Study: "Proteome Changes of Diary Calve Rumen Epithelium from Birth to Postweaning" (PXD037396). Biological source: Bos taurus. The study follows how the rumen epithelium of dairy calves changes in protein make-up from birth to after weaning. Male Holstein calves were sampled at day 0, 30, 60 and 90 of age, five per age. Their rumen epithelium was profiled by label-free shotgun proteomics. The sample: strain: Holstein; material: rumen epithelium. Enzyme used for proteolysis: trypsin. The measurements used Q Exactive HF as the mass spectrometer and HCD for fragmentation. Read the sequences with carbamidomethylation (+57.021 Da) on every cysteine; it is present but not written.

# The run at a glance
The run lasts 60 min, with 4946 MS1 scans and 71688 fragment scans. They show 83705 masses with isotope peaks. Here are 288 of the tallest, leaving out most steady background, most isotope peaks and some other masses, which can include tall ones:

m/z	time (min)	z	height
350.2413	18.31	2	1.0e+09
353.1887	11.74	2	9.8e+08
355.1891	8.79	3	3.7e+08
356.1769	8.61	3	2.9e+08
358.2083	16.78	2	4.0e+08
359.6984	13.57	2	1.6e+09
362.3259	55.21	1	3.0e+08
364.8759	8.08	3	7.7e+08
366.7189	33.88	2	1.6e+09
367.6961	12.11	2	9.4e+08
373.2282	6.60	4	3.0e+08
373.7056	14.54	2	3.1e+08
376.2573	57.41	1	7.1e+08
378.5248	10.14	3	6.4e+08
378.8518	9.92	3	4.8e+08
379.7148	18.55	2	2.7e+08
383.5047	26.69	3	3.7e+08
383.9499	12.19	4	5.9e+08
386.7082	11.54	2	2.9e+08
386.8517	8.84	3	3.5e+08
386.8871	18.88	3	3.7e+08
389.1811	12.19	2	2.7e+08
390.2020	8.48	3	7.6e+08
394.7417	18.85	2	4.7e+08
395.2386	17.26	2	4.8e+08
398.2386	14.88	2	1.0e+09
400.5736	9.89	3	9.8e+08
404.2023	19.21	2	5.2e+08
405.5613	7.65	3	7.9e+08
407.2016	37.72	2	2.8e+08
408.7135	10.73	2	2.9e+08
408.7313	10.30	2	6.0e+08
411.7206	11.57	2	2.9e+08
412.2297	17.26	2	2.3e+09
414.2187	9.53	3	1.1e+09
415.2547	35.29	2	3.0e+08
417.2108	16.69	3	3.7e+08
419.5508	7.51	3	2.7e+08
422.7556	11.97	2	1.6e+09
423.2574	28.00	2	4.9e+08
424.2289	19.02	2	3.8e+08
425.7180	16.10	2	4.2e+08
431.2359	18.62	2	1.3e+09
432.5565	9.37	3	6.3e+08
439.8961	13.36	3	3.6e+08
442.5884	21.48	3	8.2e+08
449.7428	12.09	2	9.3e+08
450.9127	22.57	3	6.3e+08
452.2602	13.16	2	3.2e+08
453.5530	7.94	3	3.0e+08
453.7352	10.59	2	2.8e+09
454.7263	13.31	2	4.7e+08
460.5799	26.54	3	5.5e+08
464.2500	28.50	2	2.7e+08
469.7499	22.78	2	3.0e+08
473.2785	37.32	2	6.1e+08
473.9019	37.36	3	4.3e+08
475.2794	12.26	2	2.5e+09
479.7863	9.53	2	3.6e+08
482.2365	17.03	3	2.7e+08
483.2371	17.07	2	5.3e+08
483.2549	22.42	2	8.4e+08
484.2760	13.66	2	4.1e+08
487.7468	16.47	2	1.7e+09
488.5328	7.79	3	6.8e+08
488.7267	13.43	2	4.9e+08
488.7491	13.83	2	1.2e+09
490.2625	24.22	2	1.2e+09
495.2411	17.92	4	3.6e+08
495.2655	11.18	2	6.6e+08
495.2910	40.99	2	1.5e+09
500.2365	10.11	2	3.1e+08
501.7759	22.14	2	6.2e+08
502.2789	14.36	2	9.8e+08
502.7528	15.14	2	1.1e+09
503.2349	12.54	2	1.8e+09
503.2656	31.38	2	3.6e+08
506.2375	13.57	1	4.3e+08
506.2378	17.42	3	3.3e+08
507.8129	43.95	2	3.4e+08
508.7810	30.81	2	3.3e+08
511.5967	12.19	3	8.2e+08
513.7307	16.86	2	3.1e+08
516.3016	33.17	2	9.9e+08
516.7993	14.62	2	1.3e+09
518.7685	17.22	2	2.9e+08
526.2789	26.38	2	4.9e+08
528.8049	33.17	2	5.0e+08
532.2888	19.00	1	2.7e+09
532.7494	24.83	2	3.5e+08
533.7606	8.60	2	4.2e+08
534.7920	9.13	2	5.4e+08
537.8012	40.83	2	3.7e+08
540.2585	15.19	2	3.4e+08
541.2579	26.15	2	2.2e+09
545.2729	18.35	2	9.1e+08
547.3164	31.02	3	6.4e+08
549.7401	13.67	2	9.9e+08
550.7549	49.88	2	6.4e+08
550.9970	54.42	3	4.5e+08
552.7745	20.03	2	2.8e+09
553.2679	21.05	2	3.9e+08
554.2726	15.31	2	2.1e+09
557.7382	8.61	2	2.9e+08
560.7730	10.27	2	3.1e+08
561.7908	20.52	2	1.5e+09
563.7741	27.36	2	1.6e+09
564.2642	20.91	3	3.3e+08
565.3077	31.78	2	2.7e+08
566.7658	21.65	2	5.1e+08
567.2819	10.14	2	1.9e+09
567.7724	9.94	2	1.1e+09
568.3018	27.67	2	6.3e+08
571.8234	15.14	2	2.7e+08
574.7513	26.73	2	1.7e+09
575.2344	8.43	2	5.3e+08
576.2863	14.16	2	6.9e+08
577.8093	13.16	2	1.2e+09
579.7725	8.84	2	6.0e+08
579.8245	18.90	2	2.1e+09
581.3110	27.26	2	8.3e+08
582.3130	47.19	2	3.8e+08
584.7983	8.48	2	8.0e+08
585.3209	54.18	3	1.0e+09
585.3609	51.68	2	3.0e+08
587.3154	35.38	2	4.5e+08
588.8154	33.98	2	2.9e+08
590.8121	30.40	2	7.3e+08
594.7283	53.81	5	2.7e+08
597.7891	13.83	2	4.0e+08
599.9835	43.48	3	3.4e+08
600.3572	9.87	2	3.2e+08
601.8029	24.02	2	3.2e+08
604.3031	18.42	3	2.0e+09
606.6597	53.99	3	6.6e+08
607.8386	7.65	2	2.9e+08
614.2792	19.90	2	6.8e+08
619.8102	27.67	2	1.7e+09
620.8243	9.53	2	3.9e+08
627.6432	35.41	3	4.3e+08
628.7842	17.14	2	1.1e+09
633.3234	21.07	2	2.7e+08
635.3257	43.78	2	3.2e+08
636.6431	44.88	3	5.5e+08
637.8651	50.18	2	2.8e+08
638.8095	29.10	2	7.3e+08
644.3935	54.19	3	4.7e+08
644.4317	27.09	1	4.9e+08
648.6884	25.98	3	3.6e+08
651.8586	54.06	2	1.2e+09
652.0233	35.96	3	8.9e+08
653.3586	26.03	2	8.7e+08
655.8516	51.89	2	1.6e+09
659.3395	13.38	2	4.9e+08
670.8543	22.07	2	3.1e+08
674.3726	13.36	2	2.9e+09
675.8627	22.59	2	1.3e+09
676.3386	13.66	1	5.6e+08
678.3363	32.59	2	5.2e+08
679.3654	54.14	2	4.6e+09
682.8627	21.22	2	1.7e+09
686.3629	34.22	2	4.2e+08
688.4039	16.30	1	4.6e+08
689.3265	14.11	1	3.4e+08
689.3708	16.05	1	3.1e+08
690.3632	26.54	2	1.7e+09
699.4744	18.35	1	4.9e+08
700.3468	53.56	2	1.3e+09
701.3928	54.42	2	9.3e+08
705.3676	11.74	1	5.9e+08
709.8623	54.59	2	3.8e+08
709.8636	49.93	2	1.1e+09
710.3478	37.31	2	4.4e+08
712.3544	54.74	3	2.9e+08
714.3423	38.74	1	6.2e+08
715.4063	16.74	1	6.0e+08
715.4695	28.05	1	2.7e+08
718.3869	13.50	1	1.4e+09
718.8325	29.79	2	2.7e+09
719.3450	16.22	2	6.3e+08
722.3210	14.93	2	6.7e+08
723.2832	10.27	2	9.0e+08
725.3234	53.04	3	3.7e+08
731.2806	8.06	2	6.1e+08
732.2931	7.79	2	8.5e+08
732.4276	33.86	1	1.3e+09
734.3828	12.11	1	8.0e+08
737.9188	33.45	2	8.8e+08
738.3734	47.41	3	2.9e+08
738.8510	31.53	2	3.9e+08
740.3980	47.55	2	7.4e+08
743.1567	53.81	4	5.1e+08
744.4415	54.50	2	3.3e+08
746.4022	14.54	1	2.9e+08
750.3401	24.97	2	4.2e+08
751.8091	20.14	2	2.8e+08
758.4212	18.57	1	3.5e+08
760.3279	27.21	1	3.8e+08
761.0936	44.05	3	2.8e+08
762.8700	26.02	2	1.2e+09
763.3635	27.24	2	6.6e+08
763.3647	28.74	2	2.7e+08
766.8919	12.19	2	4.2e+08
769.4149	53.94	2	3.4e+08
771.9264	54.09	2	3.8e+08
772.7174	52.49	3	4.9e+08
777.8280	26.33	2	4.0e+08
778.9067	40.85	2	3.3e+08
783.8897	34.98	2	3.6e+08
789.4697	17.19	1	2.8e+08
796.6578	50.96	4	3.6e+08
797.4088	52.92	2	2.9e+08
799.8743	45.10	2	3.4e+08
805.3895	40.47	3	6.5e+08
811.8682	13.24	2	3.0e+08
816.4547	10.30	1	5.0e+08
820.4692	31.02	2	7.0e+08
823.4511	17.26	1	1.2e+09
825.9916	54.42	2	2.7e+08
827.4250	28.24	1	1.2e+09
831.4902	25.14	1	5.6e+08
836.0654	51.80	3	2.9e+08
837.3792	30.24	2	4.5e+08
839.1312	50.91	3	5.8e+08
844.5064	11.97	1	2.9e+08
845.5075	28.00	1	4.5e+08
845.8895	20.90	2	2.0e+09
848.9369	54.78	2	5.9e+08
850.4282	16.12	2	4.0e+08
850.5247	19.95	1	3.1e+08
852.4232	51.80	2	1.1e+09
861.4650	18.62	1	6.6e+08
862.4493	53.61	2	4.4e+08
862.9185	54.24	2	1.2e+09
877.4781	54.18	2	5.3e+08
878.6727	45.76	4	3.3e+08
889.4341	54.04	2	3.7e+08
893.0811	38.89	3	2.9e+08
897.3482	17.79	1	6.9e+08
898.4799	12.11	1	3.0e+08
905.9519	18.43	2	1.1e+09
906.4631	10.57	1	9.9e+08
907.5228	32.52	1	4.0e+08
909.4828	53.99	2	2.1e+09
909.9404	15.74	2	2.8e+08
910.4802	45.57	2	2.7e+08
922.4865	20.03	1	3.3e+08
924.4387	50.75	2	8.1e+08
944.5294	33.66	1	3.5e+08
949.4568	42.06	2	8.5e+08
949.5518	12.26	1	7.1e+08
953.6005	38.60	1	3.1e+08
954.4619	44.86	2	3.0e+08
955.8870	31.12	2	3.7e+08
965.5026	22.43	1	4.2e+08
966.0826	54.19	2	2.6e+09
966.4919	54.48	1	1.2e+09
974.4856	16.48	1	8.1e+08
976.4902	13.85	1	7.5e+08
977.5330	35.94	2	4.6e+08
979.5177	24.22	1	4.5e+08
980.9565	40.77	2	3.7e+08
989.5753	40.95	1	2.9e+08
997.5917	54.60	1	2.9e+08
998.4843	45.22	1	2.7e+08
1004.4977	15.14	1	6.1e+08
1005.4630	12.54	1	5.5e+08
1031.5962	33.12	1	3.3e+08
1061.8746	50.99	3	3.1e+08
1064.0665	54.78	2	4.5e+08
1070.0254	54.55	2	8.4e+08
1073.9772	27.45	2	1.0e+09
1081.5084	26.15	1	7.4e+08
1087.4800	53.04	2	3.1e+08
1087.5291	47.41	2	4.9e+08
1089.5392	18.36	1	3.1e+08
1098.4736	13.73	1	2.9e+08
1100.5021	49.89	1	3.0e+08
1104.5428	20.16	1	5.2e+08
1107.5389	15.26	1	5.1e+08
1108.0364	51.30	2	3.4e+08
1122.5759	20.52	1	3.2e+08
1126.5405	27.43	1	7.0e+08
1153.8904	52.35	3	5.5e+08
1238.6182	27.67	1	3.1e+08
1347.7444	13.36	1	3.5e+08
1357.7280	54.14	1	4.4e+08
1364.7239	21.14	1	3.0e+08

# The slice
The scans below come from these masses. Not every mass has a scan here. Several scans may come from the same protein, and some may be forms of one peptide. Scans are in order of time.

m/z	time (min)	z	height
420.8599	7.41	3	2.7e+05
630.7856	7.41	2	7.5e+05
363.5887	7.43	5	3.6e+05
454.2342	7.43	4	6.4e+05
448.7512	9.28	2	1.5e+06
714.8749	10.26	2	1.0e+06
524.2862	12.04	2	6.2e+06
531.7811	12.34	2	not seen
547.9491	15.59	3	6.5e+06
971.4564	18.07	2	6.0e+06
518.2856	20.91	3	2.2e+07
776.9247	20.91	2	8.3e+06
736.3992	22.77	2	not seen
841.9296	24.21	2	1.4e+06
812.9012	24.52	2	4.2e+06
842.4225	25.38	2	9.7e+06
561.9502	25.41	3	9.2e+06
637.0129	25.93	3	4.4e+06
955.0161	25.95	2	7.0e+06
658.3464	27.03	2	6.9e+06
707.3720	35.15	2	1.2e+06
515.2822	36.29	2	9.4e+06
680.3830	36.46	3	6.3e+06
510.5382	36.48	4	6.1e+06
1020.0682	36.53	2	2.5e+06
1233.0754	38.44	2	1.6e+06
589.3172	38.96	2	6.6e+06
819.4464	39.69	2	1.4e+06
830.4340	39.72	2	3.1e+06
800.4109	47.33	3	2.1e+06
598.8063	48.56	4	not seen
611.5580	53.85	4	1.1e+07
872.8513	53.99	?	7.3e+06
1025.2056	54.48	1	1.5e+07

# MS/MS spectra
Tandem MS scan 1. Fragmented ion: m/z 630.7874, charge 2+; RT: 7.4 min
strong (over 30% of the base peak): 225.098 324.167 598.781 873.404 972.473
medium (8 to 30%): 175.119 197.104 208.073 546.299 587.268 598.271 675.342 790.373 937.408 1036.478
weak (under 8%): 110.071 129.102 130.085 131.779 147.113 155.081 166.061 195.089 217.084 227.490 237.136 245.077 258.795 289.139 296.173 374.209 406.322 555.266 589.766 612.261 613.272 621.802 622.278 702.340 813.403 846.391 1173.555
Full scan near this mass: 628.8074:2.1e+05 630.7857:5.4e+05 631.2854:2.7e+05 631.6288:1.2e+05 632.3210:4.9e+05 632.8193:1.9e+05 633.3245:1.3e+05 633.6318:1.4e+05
Labelled peaks: y1 +R = 175.119, y3 +AQ = 374.209, y5 +AT = 546.299, y6 +E = 675.342, y7 +D = 790.373, y8 +M(+15.99) = 937.408, y9 +V = 1036.478, y10++ +H = 587.268, b2 +SH = 225.098, b3 +V = 324.167, y8-CH4SO = 873.404, y9-CH4SO = 972.473, a2 = 197.104, a3 = 296.173, p-NH3++ = 622.278, internal DE-CO = 217.084, internal HV = 237.136, internal DE = 245.077, imm H = 110.071
Proposed sequence: SHVM(+15.99)DEATAQR
ID confidence: confident
Alternatives: none
Source protein: Plectin (PLEC, A0A3Q1NIP5)

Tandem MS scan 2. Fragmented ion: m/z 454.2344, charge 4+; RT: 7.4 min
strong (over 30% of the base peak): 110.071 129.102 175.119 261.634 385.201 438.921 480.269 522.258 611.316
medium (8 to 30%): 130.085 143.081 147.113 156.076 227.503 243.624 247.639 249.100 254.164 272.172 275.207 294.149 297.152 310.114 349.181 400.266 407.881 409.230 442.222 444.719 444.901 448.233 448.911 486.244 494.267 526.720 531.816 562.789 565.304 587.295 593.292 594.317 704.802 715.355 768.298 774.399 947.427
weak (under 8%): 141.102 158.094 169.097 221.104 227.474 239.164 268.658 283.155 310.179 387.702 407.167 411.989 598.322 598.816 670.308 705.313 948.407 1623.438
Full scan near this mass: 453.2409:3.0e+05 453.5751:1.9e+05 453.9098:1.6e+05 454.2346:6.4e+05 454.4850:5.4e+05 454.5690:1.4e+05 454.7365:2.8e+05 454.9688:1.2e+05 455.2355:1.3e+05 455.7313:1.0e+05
Labelled peaks: y1 +K = 147.113, y2 +K = 275.207, y10++ = 562.789, y11++ +P = 611.316, y11+++ = 407.881, y13++ +HA = 715.355, b2 +RP = 254.164, b3 +M = 385.201, b4 +H = 522.258, b4++ = 261.634, b5 +A = 593.292, b5++ = 297.152, b12++ = 670.308, y1-H2O = 129.102, y1-NH3 = 130.085, b13-H2O++ = 704.802, b13-NH3++ = 705.313, a4 = 494.267, a5 = 565.304, internal AP-CO = 141.102, internal AP = 169.097, internal GHD = 310.114, internal PGHD = 407.167, imm H = 110.071
Proposed sequence: RPMHAPPGHDQDSLKK
ID confidence: confident
Alternatives: none
Source protein: Golgi-associated PDZ and coiled-coil motif-containing protein (GOPC, A0AAA9SHT3)

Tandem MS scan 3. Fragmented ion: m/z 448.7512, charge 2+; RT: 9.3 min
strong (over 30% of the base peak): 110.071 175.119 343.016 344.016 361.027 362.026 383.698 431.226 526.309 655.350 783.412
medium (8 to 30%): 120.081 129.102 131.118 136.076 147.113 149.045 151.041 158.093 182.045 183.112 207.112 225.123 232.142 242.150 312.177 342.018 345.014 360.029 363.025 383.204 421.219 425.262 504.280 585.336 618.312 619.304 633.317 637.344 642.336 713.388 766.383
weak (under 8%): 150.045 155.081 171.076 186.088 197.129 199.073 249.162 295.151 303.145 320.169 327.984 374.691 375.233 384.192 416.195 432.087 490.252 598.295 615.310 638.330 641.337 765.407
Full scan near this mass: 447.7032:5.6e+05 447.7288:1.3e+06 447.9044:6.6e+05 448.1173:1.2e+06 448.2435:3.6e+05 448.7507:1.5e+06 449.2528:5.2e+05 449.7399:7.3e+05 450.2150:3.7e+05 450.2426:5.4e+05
Labelled peaks: y1 +R = 175.119, y2 +H = 312.177, y3 +L = 425.262, y4 +T = 526.309, y5 +E = 655.350, y6 +Q = 783.412, b2 +LQ = 242.150, y1-NH3 = 158.093, y2-NH3 = 295.151, y5-H2O = 637.344, y5-NH3 = 638.330, y6-H2O = 765.407, y6-NH3 = 766.383, y6-H2O++ = 383.204, y6-NH3++ = 383.698, b2-NH3 = 225.123, imm H = 110.071
Proposed sequence: LQETLHR
ID confidence: confident
Alternatives: none
Source protein: Plectin (PLEC, A0A3Q1NIP5)

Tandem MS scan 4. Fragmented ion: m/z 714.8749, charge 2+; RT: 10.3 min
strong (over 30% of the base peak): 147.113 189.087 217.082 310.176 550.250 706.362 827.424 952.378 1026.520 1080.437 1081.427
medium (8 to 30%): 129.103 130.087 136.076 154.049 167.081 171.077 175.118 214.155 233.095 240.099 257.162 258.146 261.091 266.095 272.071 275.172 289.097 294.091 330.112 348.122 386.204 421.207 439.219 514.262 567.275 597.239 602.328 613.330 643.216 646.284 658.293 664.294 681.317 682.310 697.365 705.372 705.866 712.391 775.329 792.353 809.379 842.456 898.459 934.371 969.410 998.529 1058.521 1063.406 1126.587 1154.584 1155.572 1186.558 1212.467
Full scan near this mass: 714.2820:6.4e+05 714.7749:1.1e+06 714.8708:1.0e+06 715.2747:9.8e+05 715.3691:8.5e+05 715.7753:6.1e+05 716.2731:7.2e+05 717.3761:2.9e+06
Labelled peaks: y1 +K = 147.113, y2 +Q = 275.172, y5 +AQQ = 602.328, b4 = 514.262, b5 +V = 613.330, b6 +V = 712.391, b7 +D = 827.424, b8 +A = 898.459, b9 +Q = 1026.520, b10 +Q = 1154.584, y1-H2O = 129.103, y1-NH3 = 130.087, y2-H2O = 257.162, y2-NH3 = 258.146, y3-NH3 = 386.204, y10-NH3 = 1126.587, a9 = 998.529, p-H2O++ = 705.866, p-NH3++ = 706.362
Proposed sequence: REEVVVDAQQQK
ID confidence: confident
Alternatives: none
Source protein: Plectin (PLEC, A0A3Q1NIP5)

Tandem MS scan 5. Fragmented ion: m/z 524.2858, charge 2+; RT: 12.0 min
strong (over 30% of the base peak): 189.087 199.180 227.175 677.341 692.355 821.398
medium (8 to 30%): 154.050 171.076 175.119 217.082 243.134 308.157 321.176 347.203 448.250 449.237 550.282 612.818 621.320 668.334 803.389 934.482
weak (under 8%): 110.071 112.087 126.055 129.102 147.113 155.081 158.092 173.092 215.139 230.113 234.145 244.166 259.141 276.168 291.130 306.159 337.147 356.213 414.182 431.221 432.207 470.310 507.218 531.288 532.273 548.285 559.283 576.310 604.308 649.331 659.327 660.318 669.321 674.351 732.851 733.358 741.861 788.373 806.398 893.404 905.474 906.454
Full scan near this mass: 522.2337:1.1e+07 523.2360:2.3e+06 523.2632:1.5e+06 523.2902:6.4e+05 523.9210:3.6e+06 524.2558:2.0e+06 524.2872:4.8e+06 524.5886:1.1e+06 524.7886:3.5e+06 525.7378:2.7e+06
Labelled peaks: y1 +K = 147.113, y2 +S = 234.145, y3 +S = 321.176, y4 +Q = 449.237, y5 +T = 550.282, y6 +A = 621.320, y7 +A = 692.355, y8 +E = 821.398, y9 +L = 934.482, b2 +LL = 227.175, y1-H2O = 129.102, y4-H2O = 431.221, y4-NH3 = 432.207, y5-H2O = 532.273, y7-H2O = 674.351, y8-H2O = 803.389, a2 = 199.180, internal AT-H2O = 155.081, internal AT = 173.092, internal LE-CO = 215.139, internal TQ = 230.113, internal LE = 243.134
Proposed sequence: LLEAATQSSK
ID confidence: confident
Alternatives: none
Source protein: Plectin (PLEC, A0A3Q1NIP5)

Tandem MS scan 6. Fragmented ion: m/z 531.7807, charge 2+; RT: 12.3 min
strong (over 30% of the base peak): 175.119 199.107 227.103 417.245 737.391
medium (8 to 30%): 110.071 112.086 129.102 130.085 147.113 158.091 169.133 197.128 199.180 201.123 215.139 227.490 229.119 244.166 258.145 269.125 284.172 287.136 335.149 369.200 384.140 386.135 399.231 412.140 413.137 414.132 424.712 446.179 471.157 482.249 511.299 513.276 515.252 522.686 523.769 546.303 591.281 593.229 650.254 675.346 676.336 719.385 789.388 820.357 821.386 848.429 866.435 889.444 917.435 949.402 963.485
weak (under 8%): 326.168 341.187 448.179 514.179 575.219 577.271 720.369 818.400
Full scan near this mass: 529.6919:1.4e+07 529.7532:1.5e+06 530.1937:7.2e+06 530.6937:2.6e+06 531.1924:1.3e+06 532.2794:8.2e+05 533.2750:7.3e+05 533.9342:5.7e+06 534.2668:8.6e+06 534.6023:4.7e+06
Labelled peaks: y1 +K = 147.113, y2 +H = 284.172, y5 +GLG = 511.299, y7 +PE = 737.391, y7++ = 369.200, y8 +E = 866.435, y9 +P = 963.485, y9++ = 482.249, b2 +VP = 197.128, b3 +E = 326.168, y1-H2O = 129.102, y1-NH3 = 130.085, y7-H2O = 719.385, y7-NH3 = 720.369, y8-H2O = 848.429, y8-H2O++ = 424.712, b6-H2O = 591.281, a2 = 169.133, imm H = 110.071
Proposed sequence: VPEPEGLGHK
ID confidence: confident
Alternatives: none
Source protein: Plectin (PLEC, A0A3Q1NIP5)

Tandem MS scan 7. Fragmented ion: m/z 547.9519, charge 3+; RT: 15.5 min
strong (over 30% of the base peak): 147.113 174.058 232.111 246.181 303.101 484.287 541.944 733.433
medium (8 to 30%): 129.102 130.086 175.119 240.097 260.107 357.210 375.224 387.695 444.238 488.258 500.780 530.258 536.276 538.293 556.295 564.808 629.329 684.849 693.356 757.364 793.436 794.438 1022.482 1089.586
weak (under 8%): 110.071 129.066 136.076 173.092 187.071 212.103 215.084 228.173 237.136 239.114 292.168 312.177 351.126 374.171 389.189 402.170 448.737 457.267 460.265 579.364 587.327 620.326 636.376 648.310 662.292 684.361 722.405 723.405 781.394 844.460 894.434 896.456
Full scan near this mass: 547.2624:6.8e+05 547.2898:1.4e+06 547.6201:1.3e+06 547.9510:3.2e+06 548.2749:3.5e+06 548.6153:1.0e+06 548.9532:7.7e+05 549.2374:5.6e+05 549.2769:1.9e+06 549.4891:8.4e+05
Labelled peaks: y1 +R = 175.119, y6++ = 387.695, y7++ +L = 444.238, y8++ +L = 500.780, y9++ +Q = 564.808, y10++ +E = 629.329, y11++ +Q = 693.356, y4-H2O = 556.295, y6-NH3 = 757.364, y10-H2O++ = 620.326, y11-NH3++ = 684.849, b2-H2O = 239.114, b2-NH3 = 240.097, p-H2O+++ = 541.944
Proposed sequence: QQQEQLLAEENRR
ID confidence: confident
Alternatives: none
Source protein: Plectin (PLEC, A0A3Q1NIP5)

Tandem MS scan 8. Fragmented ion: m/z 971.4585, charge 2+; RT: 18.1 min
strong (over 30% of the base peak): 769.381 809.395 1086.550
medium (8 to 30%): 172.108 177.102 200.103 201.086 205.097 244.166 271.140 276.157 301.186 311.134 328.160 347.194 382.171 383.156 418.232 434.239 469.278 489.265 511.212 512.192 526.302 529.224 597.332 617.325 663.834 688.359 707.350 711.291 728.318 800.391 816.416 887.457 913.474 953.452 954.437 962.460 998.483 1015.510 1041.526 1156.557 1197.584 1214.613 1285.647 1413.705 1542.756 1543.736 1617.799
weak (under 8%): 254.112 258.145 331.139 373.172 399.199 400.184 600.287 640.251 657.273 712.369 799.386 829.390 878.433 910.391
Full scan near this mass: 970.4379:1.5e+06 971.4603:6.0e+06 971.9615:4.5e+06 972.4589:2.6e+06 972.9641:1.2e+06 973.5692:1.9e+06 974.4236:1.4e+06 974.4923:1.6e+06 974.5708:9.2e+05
Labelled peaks: y2 +EK = 276.157, y3 +A = 347.194, y4 +A = 418.232, y5 +A = 489.265, y6 +Q = 617.325, y7 +A = 688.359, y8 +Q = 816.416, y9 +A = 887.457, y10 +Q = 1015.510, y11 +A = 1086.550, y12 +Q = 1214.613, y13 +A = 1285.647, y14 +Q = 1413.705, y14++ = 707.350, y15 +E = 1542.756, b2 +QA = 200.103, b3 +A = 271.140, b4 +E = 400.184, b5 +E = 529.224, b6 +Q = 657.273, b7 +A = 728.318, y2-H2O = 258.145, y6-NH3 = 600.287, y8-NH3 = 799.386, y10-NH3 = 998.483, y12-NH3 = 1197.584, b3-NH3 = 254.112, b4-H2O = 382.171, b4-NH3 = 383.156, b5-H2O = 511.212, b5-NH3 = 512.192, b6-NH3 = 640.251, b7-NH3 = 711.291, b9-NH3 = 910.391, a2 = 172.108, p-H2O++ = 962.460, internal AE = 201.086, internal QAQ = 328.160, internal QAQA = 399.199
Proposed sequence: QAAEEQAQAQAQAQAAAEK
ID confidence: probable
Alternatives: none
Source protein: Plectin (PLEC, A0A3Q1NIP5)

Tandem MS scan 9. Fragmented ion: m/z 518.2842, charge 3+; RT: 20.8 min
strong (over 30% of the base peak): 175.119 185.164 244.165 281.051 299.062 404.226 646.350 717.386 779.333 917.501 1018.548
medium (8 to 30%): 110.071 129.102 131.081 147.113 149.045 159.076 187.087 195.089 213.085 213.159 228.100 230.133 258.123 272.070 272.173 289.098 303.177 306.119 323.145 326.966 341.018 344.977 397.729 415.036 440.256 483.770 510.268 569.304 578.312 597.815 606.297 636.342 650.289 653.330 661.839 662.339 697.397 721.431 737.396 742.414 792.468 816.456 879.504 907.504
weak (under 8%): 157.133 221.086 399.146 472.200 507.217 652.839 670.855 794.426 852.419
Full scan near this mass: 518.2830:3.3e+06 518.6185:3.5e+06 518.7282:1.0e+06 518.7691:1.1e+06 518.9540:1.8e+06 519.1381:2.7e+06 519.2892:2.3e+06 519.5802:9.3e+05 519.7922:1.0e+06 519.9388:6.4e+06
Labelled peaks: y1 +R = 175.119, y2 +Q = 303.177, y3 +T = 404.226, y5 +EL = 646.350, y6 +A = 717.386, y7 +V = 816.456, y8 +T = 917.501, y9 +T = 1018.548, y10++ +H = 578.312, y12++ +QG = 670.855, b2 +LV = 213.159, b6 = 636.342, b7 +T = 737.396, b9 +VA = 907.504, y10-H2O++ = 569.304, y11-H2O++ = 597.815, y12-H2O++ = 661.839, y12-NH3++ = 662.339, b10-NH3++ = 510.268, a2 = 185.164, a9 = 879.504, internal GH = 195.089, internal QGH = 323.145, imm H = 110.071
Proposed sequence: LVQGHTTVAELTQR
ID confidence: confident
Alternatives: none
Source protein: Plectin (PLEC, A0A3Q1NIP5)

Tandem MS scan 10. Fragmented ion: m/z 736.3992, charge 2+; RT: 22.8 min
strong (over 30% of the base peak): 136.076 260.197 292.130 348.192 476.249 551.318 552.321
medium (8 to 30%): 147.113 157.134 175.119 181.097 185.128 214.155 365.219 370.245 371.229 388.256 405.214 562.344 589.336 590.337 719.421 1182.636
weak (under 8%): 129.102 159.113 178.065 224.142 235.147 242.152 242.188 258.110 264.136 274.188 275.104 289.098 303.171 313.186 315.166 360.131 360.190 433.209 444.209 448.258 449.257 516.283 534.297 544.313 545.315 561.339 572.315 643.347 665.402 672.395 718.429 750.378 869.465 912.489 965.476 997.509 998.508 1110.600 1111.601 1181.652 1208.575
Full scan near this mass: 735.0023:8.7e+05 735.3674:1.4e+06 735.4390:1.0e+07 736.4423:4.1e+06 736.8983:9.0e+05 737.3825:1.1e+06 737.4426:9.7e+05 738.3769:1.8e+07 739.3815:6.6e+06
Labelled peaks: y1 +R = 175.119, y6++ = 365.219, y11++ = 643.347, b3 +SVQ = 315.166, b4 +E = 444.209, y8-NH3 = 912.489, a2 = 159.113
Proposed sequence: SVQEVAEVEAVRR
ID confidence: probable
Alternatives: none
Source protein: Plectin (PLEC, A0A3Q1NIP5)

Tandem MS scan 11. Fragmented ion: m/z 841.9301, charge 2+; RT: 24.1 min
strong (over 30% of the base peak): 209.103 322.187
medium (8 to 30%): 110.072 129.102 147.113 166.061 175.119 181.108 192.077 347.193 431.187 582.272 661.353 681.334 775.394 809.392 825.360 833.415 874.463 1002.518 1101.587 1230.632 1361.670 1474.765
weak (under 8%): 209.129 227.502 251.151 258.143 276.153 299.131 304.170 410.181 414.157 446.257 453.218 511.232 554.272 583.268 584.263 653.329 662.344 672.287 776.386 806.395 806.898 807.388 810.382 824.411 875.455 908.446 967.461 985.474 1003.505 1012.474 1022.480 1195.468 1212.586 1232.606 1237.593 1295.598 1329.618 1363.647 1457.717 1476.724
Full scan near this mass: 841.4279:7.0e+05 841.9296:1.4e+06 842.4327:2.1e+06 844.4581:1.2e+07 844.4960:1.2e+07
Labelled peaks: y1 +K = 147.113, y2 +E = 276.153, y3 +A = 347.193, y4 +V = 446.257, y7 +GGT = 661.353, y8 +N = 775.394, y9 +V = 874.463, y10 +Q = 1002.518, y11 +V = 1101.587, y12 +E = 1230.632, y13 +M = 1361.670, y14 +L = 1474.765, b2 +AH = 209.103, b3 +L = 322.187, b5 +ME = 582.272, b6 +V = 681.334, b7 +Q = 809.392, b12 = 1237.593, y1-H2O = 129.102, y2-H2O = 258.143, y14-NH3 = 1457.717, a2 = 181.108, a5 = 554.272, p-NH3++ = 833.415, internal HL = 251.151, internal HLME = 511.232, imm H = 110.072
Proposed sequence: AHLMEVQVNGGTVAEK
ID confidence: confident
Alternatives: none
Source protein: Large ribosomal subunit protein uL3 (RPL3, P39872)

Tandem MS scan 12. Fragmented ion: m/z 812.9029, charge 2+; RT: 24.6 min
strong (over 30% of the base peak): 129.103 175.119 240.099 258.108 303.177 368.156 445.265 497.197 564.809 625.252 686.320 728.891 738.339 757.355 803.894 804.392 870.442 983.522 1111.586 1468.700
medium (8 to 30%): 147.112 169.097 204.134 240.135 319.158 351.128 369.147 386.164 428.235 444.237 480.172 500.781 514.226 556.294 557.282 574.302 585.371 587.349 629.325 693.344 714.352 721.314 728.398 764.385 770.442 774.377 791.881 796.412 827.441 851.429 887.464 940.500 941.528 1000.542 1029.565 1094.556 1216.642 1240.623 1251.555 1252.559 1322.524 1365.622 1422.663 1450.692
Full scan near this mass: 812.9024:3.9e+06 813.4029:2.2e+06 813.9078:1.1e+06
Compared with scan 7, the neutral mass is about 17.04 Da lighter. The peaks in common include scan 7's y1, y7++, y8++, y9++ and y10++.
Labelled peaks: y1 +R = 175.119, y3 +NR = 445.265, y4 +E = 574.302, y6 +AE = 774.377, y7 +L = 887.464, y7++ = 444.237, y8 +L = 1000.542, y8++ = 500.781, y9++ +Q = 564.809, y10++ +E = 629.325, b2 +(-17.03)-QQ = 240.099, b3 +Q = 368.156, b4 +E = 497.197, b5 +Q = 625.252, b6 +L = 738.339, b7 +L = 851.429, b12 = 1450.692, y3-NH3 = 428.235, y4-H2O = 556.294, y4-NH3 = 557.282, y5-NH3 = 686.320, y6-NH3 = 757.355, y7-NH3 = 870.442, y8-NH3 = 983.522, y9-NH3 = 1111.586, y10-NH3 = 1240.623, b3-NH3 = 351.128, b4-NH3 = 480.172, b6-NH3 = 721.314, p-H2O++ = 803.894, p-NH3++ = 804.392, internal QE = 258.108, internal QQE = 386.164, internal QQEQ = 514.226
Proposed sequence: (-17.03)-QQQEQLLAEENRR
ID confidence: confident
Alternatives: none
Source protein: Plectin (PLEC, A0A3Q1NIP5)

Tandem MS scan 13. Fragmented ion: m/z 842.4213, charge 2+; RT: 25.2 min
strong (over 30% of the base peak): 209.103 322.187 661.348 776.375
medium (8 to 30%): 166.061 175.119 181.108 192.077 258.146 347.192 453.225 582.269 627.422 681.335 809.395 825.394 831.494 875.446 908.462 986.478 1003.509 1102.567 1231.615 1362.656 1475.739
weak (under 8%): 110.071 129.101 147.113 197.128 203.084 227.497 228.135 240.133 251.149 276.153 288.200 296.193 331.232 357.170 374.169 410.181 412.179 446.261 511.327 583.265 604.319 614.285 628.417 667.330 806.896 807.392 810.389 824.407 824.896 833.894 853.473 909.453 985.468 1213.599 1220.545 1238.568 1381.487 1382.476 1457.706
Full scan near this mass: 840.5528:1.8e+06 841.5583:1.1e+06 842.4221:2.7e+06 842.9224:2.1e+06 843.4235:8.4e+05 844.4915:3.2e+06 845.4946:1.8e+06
Relative to scan 11, the neutral mass is about 0.98 Da heavier. Recurring here: that scan's b5, b6, b7, y1, y2, y3, y4 and y7. Moved by the same mass: that scan's b12 to 1238.568, y8 to 776.375, y9 to 875.446, y10 to 1003.509, y11 to 1102.567.
Labelled peaks: y1 +K = 147.113, y2 +E = 276.153, y3 +A = 347.192, y4 +V = 446.261, y7 +GGT = 661.348, y8 +N(+0.98) = 776.375, y9 +V = 875.446, y10 +Q = 1003.509, y11 +V = 1102.567, y12 +E = 1231.615, y13 +M = 1362.656, y14 +L = 1475.739, y15++ +H = 806.896, b2 +AH = 209.103, b3 +L = 322.187, b4 +M = 453.225, b5 +E = 582.269, b6 +V = 681.335, b7 +Q = 809.395, b8 +V = 908.462, b12 = 1238.568, y1-H2O = 129.101, y2-H2O = 258.146, y10-NH3 = 986.478, y12-H2O = 1213.599, a2 = 181.108, internal VQ = 228.135, internal HL = 251.149, imm H = 110.071, y15++ iso1 = 807.392
Proposed sequence: AHLMEVQVN(+0.98)GGTVAEK
ID confidence: confident
Alternatives: none
Source protein: Large ribosomal subunit protein uL3 (RPL3, P39872)

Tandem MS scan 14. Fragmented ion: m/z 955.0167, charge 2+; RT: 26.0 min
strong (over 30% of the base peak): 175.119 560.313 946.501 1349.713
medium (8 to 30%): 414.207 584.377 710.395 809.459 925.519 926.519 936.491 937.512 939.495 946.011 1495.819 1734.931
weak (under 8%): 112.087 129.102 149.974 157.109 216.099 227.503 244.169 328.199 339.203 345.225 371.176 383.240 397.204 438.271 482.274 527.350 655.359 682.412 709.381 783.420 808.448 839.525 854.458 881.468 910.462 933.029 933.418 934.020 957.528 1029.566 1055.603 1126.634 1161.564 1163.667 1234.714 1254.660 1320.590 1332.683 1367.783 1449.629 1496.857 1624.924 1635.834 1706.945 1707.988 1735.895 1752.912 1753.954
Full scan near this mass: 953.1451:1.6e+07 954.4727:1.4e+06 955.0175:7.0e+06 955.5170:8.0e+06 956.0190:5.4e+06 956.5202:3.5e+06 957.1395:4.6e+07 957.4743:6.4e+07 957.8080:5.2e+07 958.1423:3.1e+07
Labelled peaks: y1 +R = 175.119, y3 +AV = 345.225, y5 +SQ = 560.313, y10 = 1055.603, y11 +A = 1126.634, y12 +Q = 1254.660, y13 +I = 1367.783, y14 +Q = 1495.819, y16 +QE = 1752.912, b3 +RQE = 414.207, b5 +QI = 655.359, b6 +Q = 783.420, b7 +A = 854.458, b10 +VPL = 1163.667, b11 +A = 1234.714, b12 +D = 1349.713, b15 +SQA = 1635.834, b16 +V = 1734.931, y1-H2O = 157.109, y3-NH3 = 328.199, y9-NH3 = 939.495, y16-NH3 = 1735.895, b8-NH3 = 936.491, b12-NH3 = 1332.683, p-H2O++ = 946.011, p-NH3++ = 946.501, internal SQ = 216.099, imm R-NH3 = 112.087
Proposed sequence: RQEQIQAVPLADSQAVR
ID confidence: confident
Alternatives: none
Source protein: Plectin (PLEC, A0A3Q1NIP5)

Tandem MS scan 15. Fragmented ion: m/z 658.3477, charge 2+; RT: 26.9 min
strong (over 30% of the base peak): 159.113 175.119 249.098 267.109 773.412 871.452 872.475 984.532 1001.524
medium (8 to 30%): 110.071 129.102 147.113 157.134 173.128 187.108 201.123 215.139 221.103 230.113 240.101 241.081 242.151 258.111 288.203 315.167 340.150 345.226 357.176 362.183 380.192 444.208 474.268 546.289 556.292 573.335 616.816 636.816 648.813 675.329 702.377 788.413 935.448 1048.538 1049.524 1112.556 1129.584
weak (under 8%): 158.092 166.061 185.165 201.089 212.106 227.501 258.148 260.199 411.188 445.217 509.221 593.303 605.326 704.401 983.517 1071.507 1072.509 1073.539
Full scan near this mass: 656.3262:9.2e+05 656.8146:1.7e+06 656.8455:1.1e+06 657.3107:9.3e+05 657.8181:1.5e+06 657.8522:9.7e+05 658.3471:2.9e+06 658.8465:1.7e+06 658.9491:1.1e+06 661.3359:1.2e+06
Relative to scan 10, the neutral mass is about 156.10 Da lighter. The peaks in common include that scan's b3, b4 and y1.
Labelled peaks: y1 +R = 175.119, y3 +AV = 345.226, y4 +E = 474.268, y5 +V = 573.335, y6 +E = 702.377, y7 +A = 773.412, y8 +V = 872.475, y9 +E = 1001.524, y10 +Q = 1129.584, b2 +SV = 187.108, b3 +Q = 315.167, b4 +E = 444.208, y1-NH3 = 158.092, y9-H2O = 983.517, y10-NH3 = 1112.556, y10-H2O++ = 556.292, a2 = 159.113, internal AE = 201.089, internal QE-CO = 230.113, internal QE = 258.111, internal VQE = 357.176
Proposed sequence: SVQEVAEVEAVR
ID confidence: confident
Alternatives: none
Source protein: Plectin (PLEC, A0A3Q1NIP5)
Another precursor seems to contribute: EHLM(+15.99)LEEELR, 2+, precursor 657.82. Ions: b2 = 267.109, y2 = 288.203, b3 = 380.192, y4 = 546.289, y5 = 675.329, y6 = 788.413, y7 = 935.448, y8 = 1048.538

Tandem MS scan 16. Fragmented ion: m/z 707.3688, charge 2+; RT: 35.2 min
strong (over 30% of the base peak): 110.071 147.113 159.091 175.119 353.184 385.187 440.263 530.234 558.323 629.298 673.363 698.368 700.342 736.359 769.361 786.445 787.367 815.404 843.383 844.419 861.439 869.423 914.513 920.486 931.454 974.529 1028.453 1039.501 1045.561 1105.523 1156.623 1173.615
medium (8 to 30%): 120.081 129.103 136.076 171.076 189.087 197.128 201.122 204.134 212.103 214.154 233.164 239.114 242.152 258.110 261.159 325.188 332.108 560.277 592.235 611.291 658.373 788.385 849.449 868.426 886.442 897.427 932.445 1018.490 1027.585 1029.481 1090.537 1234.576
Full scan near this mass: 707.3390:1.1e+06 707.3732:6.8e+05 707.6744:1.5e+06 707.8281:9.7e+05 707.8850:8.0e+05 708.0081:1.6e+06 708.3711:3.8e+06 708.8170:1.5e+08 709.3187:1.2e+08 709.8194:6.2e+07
Labelled peaks: y1 +R = 175.119, y4 +EQQ = 560.277, y5 +L = 673.363, y6 +L = 786.445, y7 +Q = 914.513, y8 +L = 1027.585, y9 +E = 1156.623, b2 +QE = 258.110, p-H2O++ = 698.368
Proposed sequence: QEELQLLEQQR
ID confidence: probable
Alternatives: none
Source protein: Plectin (PLEC, A0A3Q1NIP5)
Another precursor seems to contribute: HTFSGVASVESSSGEAFHVGK, 3+, precursor 707.34. Ions: y1 = 147.113, y2 = 204.134, b2 = 239.114, y4 = 440.263, b5 = 530.234, b7 = 700.342, b8 = 787.367, b9 = 886.442, y10 = 1018.490, y11 = 1105.523, y12 = 1234.576

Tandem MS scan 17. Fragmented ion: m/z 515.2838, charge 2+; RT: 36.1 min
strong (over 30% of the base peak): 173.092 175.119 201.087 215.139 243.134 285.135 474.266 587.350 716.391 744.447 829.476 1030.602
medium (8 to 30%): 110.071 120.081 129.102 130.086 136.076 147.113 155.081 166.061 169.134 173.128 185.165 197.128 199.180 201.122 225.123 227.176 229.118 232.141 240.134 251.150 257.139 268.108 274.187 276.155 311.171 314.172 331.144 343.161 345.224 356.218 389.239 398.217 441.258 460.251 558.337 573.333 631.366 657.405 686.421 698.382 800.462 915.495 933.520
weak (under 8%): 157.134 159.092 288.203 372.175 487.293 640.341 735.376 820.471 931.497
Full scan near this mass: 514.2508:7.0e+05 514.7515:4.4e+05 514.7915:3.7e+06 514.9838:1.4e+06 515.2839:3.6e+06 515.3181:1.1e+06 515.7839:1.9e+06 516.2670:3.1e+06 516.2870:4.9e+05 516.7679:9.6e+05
Labelled peaks: y1 +R = 175.119, y2 +G = 232.141, y3 +L = 345.224, y4 +E = 474.266, y5 +L = 587.350, y6 +E = 716.391, y7 +L = 829.476, b2 +AE = 201.087, b3 +L = 314.172, y6-H2O = 698.382, a2 = 173.092, internal EL-CO = 215.139, internal EL-H2O = 225.123, internal EL = 243.134, internal LEL = 356.218, internal ELE = 372.175
Proposed sequence: AELELELGR
ID confidence: confident
Alternatives: none
Source protein: Plectin (PLEC, A0A3Q1NIP5)

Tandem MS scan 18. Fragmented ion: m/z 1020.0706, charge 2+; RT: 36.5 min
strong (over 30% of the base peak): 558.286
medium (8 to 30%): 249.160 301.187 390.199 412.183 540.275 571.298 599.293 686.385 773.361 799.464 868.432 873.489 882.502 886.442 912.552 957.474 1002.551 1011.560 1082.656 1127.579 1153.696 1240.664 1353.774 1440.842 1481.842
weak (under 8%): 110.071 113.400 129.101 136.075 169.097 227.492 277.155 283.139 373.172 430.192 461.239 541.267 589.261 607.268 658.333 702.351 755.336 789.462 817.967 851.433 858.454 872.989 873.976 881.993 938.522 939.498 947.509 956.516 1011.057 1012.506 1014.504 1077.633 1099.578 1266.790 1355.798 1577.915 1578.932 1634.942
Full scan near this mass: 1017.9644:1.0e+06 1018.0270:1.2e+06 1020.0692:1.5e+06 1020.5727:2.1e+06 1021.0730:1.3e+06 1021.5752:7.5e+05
Labelled peaks: y3 +NEK = 390.199, y4 +A = 461.239, y5 +P = 558.286, y6 +K = 686.385, y7 +L = 799.464, y8 +L = 912.552, y10 +GL = 1082.656, y11 +A = 1153.696, y12 +I = 1266.790, y14 +SS = 1440.842, y15 +H = 1577.915, y15++ = 789.462, y16 +G = 1634.942, y16++ = 817.967, y17++ +Q = 881.993, y18++ +L = 938.522, b2 +YL = 277.155, b5 +QGH = 599.293, b7 +SS = 773.361, b8 +I = 886.442, b9 +A = 957.474, b10 +G = 1014.504, b11 +L = 1127.579, b12 +L = 1240.664, b13 +L = 1353.774, b14 +K = 1481.842, b15 +P = 1578.932, b17++ +AN = 882.502, y1-H2O = 129.101, y3-NH3 = 373.172, y5-H2O = 540.275, y5-NH3 = 541.267, y17-H2O++ = 872.989, b7-H2O = 755.336, b8-H2O = 868.432, b17-H2O++ = 873.489, b17-NH3++ = 873.976, a2 = 249.160, a5 = 571.298, a8 = 858.454, p-H2O++ = 1011.057, p-NH3++ = 1011.560, internal PA = 169.097, internal PAN = 283.139, internal PANE = 412.183, imm H = 110.071, imm Y = 136.075
Proposed sequence: YLQGHSSIAGLLLKPANEK
ID confidence: confident
Alternatives: none
Source protein: Plectin (PLEC, A0A3Q1NIP5)

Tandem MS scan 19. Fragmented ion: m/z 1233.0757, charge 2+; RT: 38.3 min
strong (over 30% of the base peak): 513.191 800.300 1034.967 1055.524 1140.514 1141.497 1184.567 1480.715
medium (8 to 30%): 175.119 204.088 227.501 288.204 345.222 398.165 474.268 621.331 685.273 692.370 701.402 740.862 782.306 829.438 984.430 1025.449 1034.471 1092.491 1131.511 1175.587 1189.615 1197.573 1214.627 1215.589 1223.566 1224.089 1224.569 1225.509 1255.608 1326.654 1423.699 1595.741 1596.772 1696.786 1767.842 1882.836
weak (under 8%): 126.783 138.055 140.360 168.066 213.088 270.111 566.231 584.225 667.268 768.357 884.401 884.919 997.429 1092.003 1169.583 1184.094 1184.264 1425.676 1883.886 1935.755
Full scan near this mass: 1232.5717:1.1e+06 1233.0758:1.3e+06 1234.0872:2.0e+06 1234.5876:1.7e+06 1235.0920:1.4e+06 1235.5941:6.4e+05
Labelled peaks: y1 +R = 175.119, y2 +L = 288.204, y3 +G = 345.222, y4 +E = 474.268, y5 +F = 621.331, y6 +A = 692.370, y7 +H = 829.438, y9 +PE = 1055.524, y10 +E = 1184.567, y11 +A = 1255.608, y12 +A = 1326.654, y13 +P = 1423.699, y14 +G = 1480.715, y14++ = 740.862, y15 +D = 1595.741, y16 +T = 1696.786, y17 +A = 1767.842, y17++ = 884.401, y18 +D = 1882.836, y20++ +GQ = 1034.471, y21++ +N(+0.98) = 1092.003, y22++ +P = 1140.514, b8 = 768.357, b10 +TD = 984.430, y19-NH3++ = 997.429, y20-H2O++ = 1025.449, y22-H2O++ = 1131.511, p-H2O++ = 1223.566, internal PN(+0.98) = 213.088, internal PN(+0.98)G = 270.111, internal PN(+0.98)GQ = 398.165, internal PN(+0.98)GQD = 513.191, y20++ iso1 = 1034.967
Proposed sequence: ALPN(+0.98)GQDATDGPAAEPEHAFEGLR picked at isotope +1
ID confidence: probable
Alternatives: none
Source protein: Plectin (PLEC, A0A3Q1NIP5)

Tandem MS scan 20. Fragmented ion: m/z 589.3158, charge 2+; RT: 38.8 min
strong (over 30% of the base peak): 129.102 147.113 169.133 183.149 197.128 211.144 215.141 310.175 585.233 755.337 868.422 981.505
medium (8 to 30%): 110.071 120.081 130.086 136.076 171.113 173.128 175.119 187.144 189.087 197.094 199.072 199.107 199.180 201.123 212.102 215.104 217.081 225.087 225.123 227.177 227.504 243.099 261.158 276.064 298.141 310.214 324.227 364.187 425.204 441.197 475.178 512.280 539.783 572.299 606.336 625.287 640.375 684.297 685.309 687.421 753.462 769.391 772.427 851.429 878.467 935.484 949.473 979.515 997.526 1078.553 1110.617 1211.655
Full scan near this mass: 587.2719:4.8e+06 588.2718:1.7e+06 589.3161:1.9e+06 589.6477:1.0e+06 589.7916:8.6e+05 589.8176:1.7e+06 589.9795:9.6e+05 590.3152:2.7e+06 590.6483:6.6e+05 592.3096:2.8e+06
Labelled peaks: y1 +K = 147.113, y2 +Y = 310.175, y3 +D = 425.204, y4 +C = 585.233, y5 +V = 684.297, y6 +A = 755.337, y7 +L = 868.422, y8 +L = 981.505, y9 +P = 1078.553, y9++ = 539.783, b2 +VP = 197.128, b3 +L = 310.214, y1-H2O = 129.102, y1-NH3 = 130.086, a2 = 169.133, internal AV = 171.113, internal PL-CO = 183.149, internal PL = 211.144, internal CD = 276.064, internal PLL = 324.227, imm Y = 136.076
Proposed sequence: VPLLAVCDYK
ID confidence: confident
Alternatives: none
Source protein: Plectin (PLEC, A0A3Q1NIP5)
Another precursor seems to contribute: ELDTVTLEDIKEHVK, 3+, precursor 590.32. Ions: y4 = 512.280, y5 = 640.375, y6 = 753.462, y8 = 997.526, y9 = 1110.617, y10 = 1211.655

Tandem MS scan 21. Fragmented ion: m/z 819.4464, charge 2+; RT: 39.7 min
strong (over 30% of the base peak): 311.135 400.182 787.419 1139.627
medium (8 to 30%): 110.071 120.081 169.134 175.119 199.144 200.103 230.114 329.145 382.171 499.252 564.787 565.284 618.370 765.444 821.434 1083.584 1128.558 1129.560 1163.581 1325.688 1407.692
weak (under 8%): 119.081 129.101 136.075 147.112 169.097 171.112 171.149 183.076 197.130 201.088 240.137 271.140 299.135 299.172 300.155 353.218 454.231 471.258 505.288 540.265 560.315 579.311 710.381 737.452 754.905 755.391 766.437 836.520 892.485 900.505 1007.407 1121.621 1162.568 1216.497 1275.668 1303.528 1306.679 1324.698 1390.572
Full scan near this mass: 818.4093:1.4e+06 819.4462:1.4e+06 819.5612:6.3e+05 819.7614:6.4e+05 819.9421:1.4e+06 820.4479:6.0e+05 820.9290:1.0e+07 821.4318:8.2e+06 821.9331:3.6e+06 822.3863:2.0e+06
Labelled peaks: y1 +K = 147.112, y7 = 787.419, y8 +L = 900.505, y11 +PAA = 1139.627, y15++ = 754.905, b2 +EA = 201.088, b3 +Q = 329.145, b4 +A = 400.182, b5 +V = 499.252, y1-H2O = 129.101, y11-H2O = 1121.621, b2-H2O = 183.076, b3-H2O = 311.135, b4-H2O = 382.171, a5 = 471.258, internal AQA = 271.140, internal QAV = 299.172, internal PAAL = 353.218, internal PELEA = 540.265, internal PAALPE = 579.311
Proposed sequence: EAQAVPAALPELEATK
ID confidence: probable
Alternatives: none
Source protein: Plectin (PLEC, A0A3Q1NIP5)

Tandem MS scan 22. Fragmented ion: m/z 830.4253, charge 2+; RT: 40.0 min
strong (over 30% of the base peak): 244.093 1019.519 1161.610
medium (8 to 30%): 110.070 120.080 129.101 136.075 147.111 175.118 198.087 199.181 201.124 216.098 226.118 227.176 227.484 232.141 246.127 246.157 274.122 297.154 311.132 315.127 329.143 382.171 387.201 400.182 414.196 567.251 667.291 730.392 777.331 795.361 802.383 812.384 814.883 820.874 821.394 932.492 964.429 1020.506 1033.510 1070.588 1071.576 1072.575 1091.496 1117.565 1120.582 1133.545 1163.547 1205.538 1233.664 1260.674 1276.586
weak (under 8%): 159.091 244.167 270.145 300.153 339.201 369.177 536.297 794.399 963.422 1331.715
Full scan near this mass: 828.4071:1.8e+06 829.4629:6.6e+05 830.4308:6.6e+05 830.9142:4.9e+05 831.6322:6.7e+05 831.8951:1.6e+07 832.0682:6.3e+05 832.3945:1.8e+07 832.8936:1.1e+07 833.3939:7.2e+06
Labelled peaks: y1 +K = 147.111, y11 = 1161.610, y12 +V = 1260.674, y13 +A = 1331.715, y14++ +Q = 730.392, b3 +EAQ = 329.143, b4 +A = 400.182, y1-H2O = 129.101, b3-H2O = 311.132, b4-H2O = 382.171, internal AVPA = 339.201
Proposed sequence: EAQAVPAALPELEATK with a sodium ion in place of a proton (+21.982 Da); the site is not settled
ID confidence: possible
Alternatives: none
Source protein: Plectin (PLEC, A0A3Q1NIP5), if the peptide is right

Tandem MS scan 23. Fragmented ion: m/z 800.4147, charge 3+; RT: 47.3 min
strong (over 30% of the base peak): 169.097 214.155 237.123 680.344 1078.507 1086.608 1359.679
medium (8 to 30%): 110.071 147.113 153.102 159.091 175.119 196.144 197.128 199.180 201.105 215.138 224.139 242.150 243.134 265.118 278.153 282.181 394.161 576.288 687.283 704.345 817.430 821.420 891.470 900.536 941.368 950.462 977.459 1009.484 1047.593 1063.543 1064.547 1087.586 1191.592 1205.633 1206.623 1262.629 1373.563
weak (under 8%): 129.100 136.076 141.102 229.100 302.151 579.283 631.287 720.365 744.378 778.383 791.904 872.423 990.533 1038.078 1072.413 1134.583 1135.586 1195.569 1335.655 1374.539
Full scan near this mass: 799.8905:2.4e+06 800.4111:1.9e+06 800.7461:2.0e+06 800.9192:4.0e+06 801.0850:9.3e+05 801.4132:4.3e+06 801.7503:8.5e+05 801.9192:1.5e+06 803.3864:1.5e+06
Labelled peaks: y1 +K = 147.113, y2 +M = 278.153, y5 +HTD = 631.287, y6 +L = 744.378, y7 +Q = 872.423, y8 +H = 1009.484, y9 +W = 1195.569, b2 +LE = 243.134, b5 +AQH = 579.283, b7 +QA = 778.383, b8 +L = 891.470, b9 +V = 990.533, y19-H2O++ = 1134.583, a2 = 215.138, imm H = 110.071, imm W = 159.091
Proposed sequence: LEAQHQALVTLWHQLHTDMK
ID confidence: confident
Alternatives: none
Source protein: Plectin (PLEC, A0A3Q1NIP5)
Another precursor seems to contribute: TYEAALETIQNMSK, 2+, precursor 799.89. Ions: b2 = 265.118, b3 = 394.161, y7 = 821.420, y8 = 950.462, y9 = 1063.543

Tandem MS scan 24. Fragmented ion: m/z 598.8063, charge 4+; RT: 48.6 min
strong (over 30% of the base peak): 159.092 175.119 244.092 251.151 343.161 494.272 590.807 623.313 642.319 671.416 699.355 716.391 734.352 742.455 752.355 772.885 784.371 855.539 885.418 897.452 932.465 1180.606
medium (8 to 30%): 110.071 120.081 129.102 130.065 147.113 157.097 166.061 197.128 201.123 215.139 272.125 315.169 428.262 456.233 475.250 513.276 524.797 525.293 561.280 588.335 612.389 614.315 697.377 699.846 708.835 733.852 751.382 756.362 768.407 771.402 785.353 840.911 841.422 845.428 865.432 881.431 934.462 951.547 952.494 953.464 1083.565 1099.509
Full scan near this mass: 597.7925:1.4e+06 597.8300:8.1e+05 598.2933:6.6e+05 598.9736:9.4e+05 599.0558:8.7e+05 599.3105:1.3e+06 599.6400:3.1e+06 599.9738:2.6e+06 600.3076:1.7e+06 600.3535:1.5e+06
Labelled peaks: y1 +R = 175.119, y4 +GSH = 456.233, y6 +QL = 697.377, y7 +A = 768.407, y8 +E = 897.452, y10 +SV = 1083.565, y11 +P = 1180.606, y11++ = 590.807, b5 = 513.276, b6 +E = 642.319, b8 +WG = 885.418, b10 +VD = 1099.509, y7-NH3 = 751.382, internal GVD = 272.125, imm H = 110.071, imm W = 159.092
Proposed sequence: RLDGAEWGVDLPSVEAQLGSHR
ID confidence: confident
Alternatives: none
Source protein: Plectin (PLEC, A0A3Q1NIP5)
Another precursor seems to contribute: DAGVIAGLNVLR, 2+, precursor 599.35. Ions: b3 = 244.092, b4 = 343.161, y6 = 671.416, y7 = 742.455, y8 = 855.539

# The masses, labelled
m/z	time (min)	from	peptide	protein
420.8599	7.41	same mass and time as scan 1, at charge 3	SHVM(+15.99)DEATAQR	PLEC
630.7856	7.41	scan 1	SHVM(+15.99)DEATAQR	PLEC
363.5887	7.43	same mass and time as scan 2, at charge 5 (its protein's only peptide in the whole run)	RPMHAPPGHDQDSLKK	GOPC (rests on one peptide)
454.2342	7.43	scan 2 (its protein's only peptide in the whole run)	RPMHAPPGHDQDSLKK	GOPC (rests on one peptide)
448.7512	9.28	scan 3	LQETLHR	PLEC
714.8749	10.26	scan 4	REEVVVDAQQQK	PLEC
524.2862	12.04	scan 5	LLEAATQSSK	PLEC
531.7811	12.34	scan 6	VPEPEGLGHK	PLEC
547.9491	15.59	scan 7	QQQEQLLAEENRR	PLEC
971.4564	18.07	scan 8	QAAEEQAQAQAQAQAAAEK	PLEC
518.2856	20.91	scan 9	LVQGHTTVAELTQR	PLEC
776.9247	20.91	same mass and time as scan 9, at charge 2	LVQGHTTVAELTQR	PLEC
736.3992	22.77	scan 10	SVQEVAEVEAVRR	PLEC
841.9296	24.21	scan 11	AHLMEVQVNGGTVAEK	RPL3
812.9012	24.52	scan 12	(-17.03)-QQQEQLLAEENRR	PLEC
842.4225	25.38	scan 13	AHLMEVQVN(+0.98)GGTVAEK	RPL3
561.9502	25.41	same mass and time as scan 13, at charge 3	AHLMEVQVN(+0.98)GGTVAEK	RPL3
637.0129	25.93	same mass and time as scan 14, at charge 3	RQEQIQAVPLADSQAVR	PLEC
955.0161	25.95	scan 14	RQEQIQAVPLADSQAVR	PLEC
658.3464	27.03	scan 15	SVQEVAEVEAVR	PLEC
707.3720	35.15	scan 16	QEELQLLEQQR	PLEC
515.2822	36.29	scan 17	AELELELGR	PLEC
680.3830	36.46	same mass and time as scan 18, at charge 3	YLQGHSSIAGLLLKPANEK	PLEC
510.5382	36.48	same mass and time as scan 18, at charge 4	YLQGHSSIAGLLLKPANEK	PLEC
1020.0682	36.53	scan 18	YLQGHSSIAGLLLKPANEK	PLEC
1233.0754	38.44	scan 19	ALPN(+0.98)GQDATDGPAAEPEHAFEGLR picked at isotope +1	PLEC
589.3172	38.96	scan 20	VPLLAVCDYK	PLEC
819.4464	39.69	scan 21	EAQAVPAALPELEATK	PLEC
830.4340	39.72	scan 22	EAQAVPAALPELEATK, carrying a sodium ion in place of a proton (+21.982 Da) at an undetermined site (only a guess)	PLEC, if the peptide is right
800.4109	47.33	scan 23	LEAQHQALVTLWHQLHTDMK	PLEC
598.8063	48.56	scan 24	RLDGAEWGVDLPSVEAQLGSHR	PLEC
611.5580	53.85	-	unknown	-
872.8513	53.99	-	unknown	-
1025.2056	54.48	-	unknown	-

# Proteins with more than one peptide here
- Scans 1, 3, 4, 5, 6, 7, 8, 9, 10, 12, 14, 15, 16, 17, 18, 19, 20, 21, 23 and 24: 19 peptides of Plectin (PLEC, A0A3Q1NIP5). These scans cover residues 8-17, 522-543, 725-731, 791-800, 856-875, 1127-1142, 1242-1258, 1417-1428, 1955-1963, 2132-2150, 2583-2606, 2638-2661, 2683-2696, 2702-2720, 3017-3029, 3911-3921 and 4474-4483 of its 4558 residues. Scan 22 may belong here too.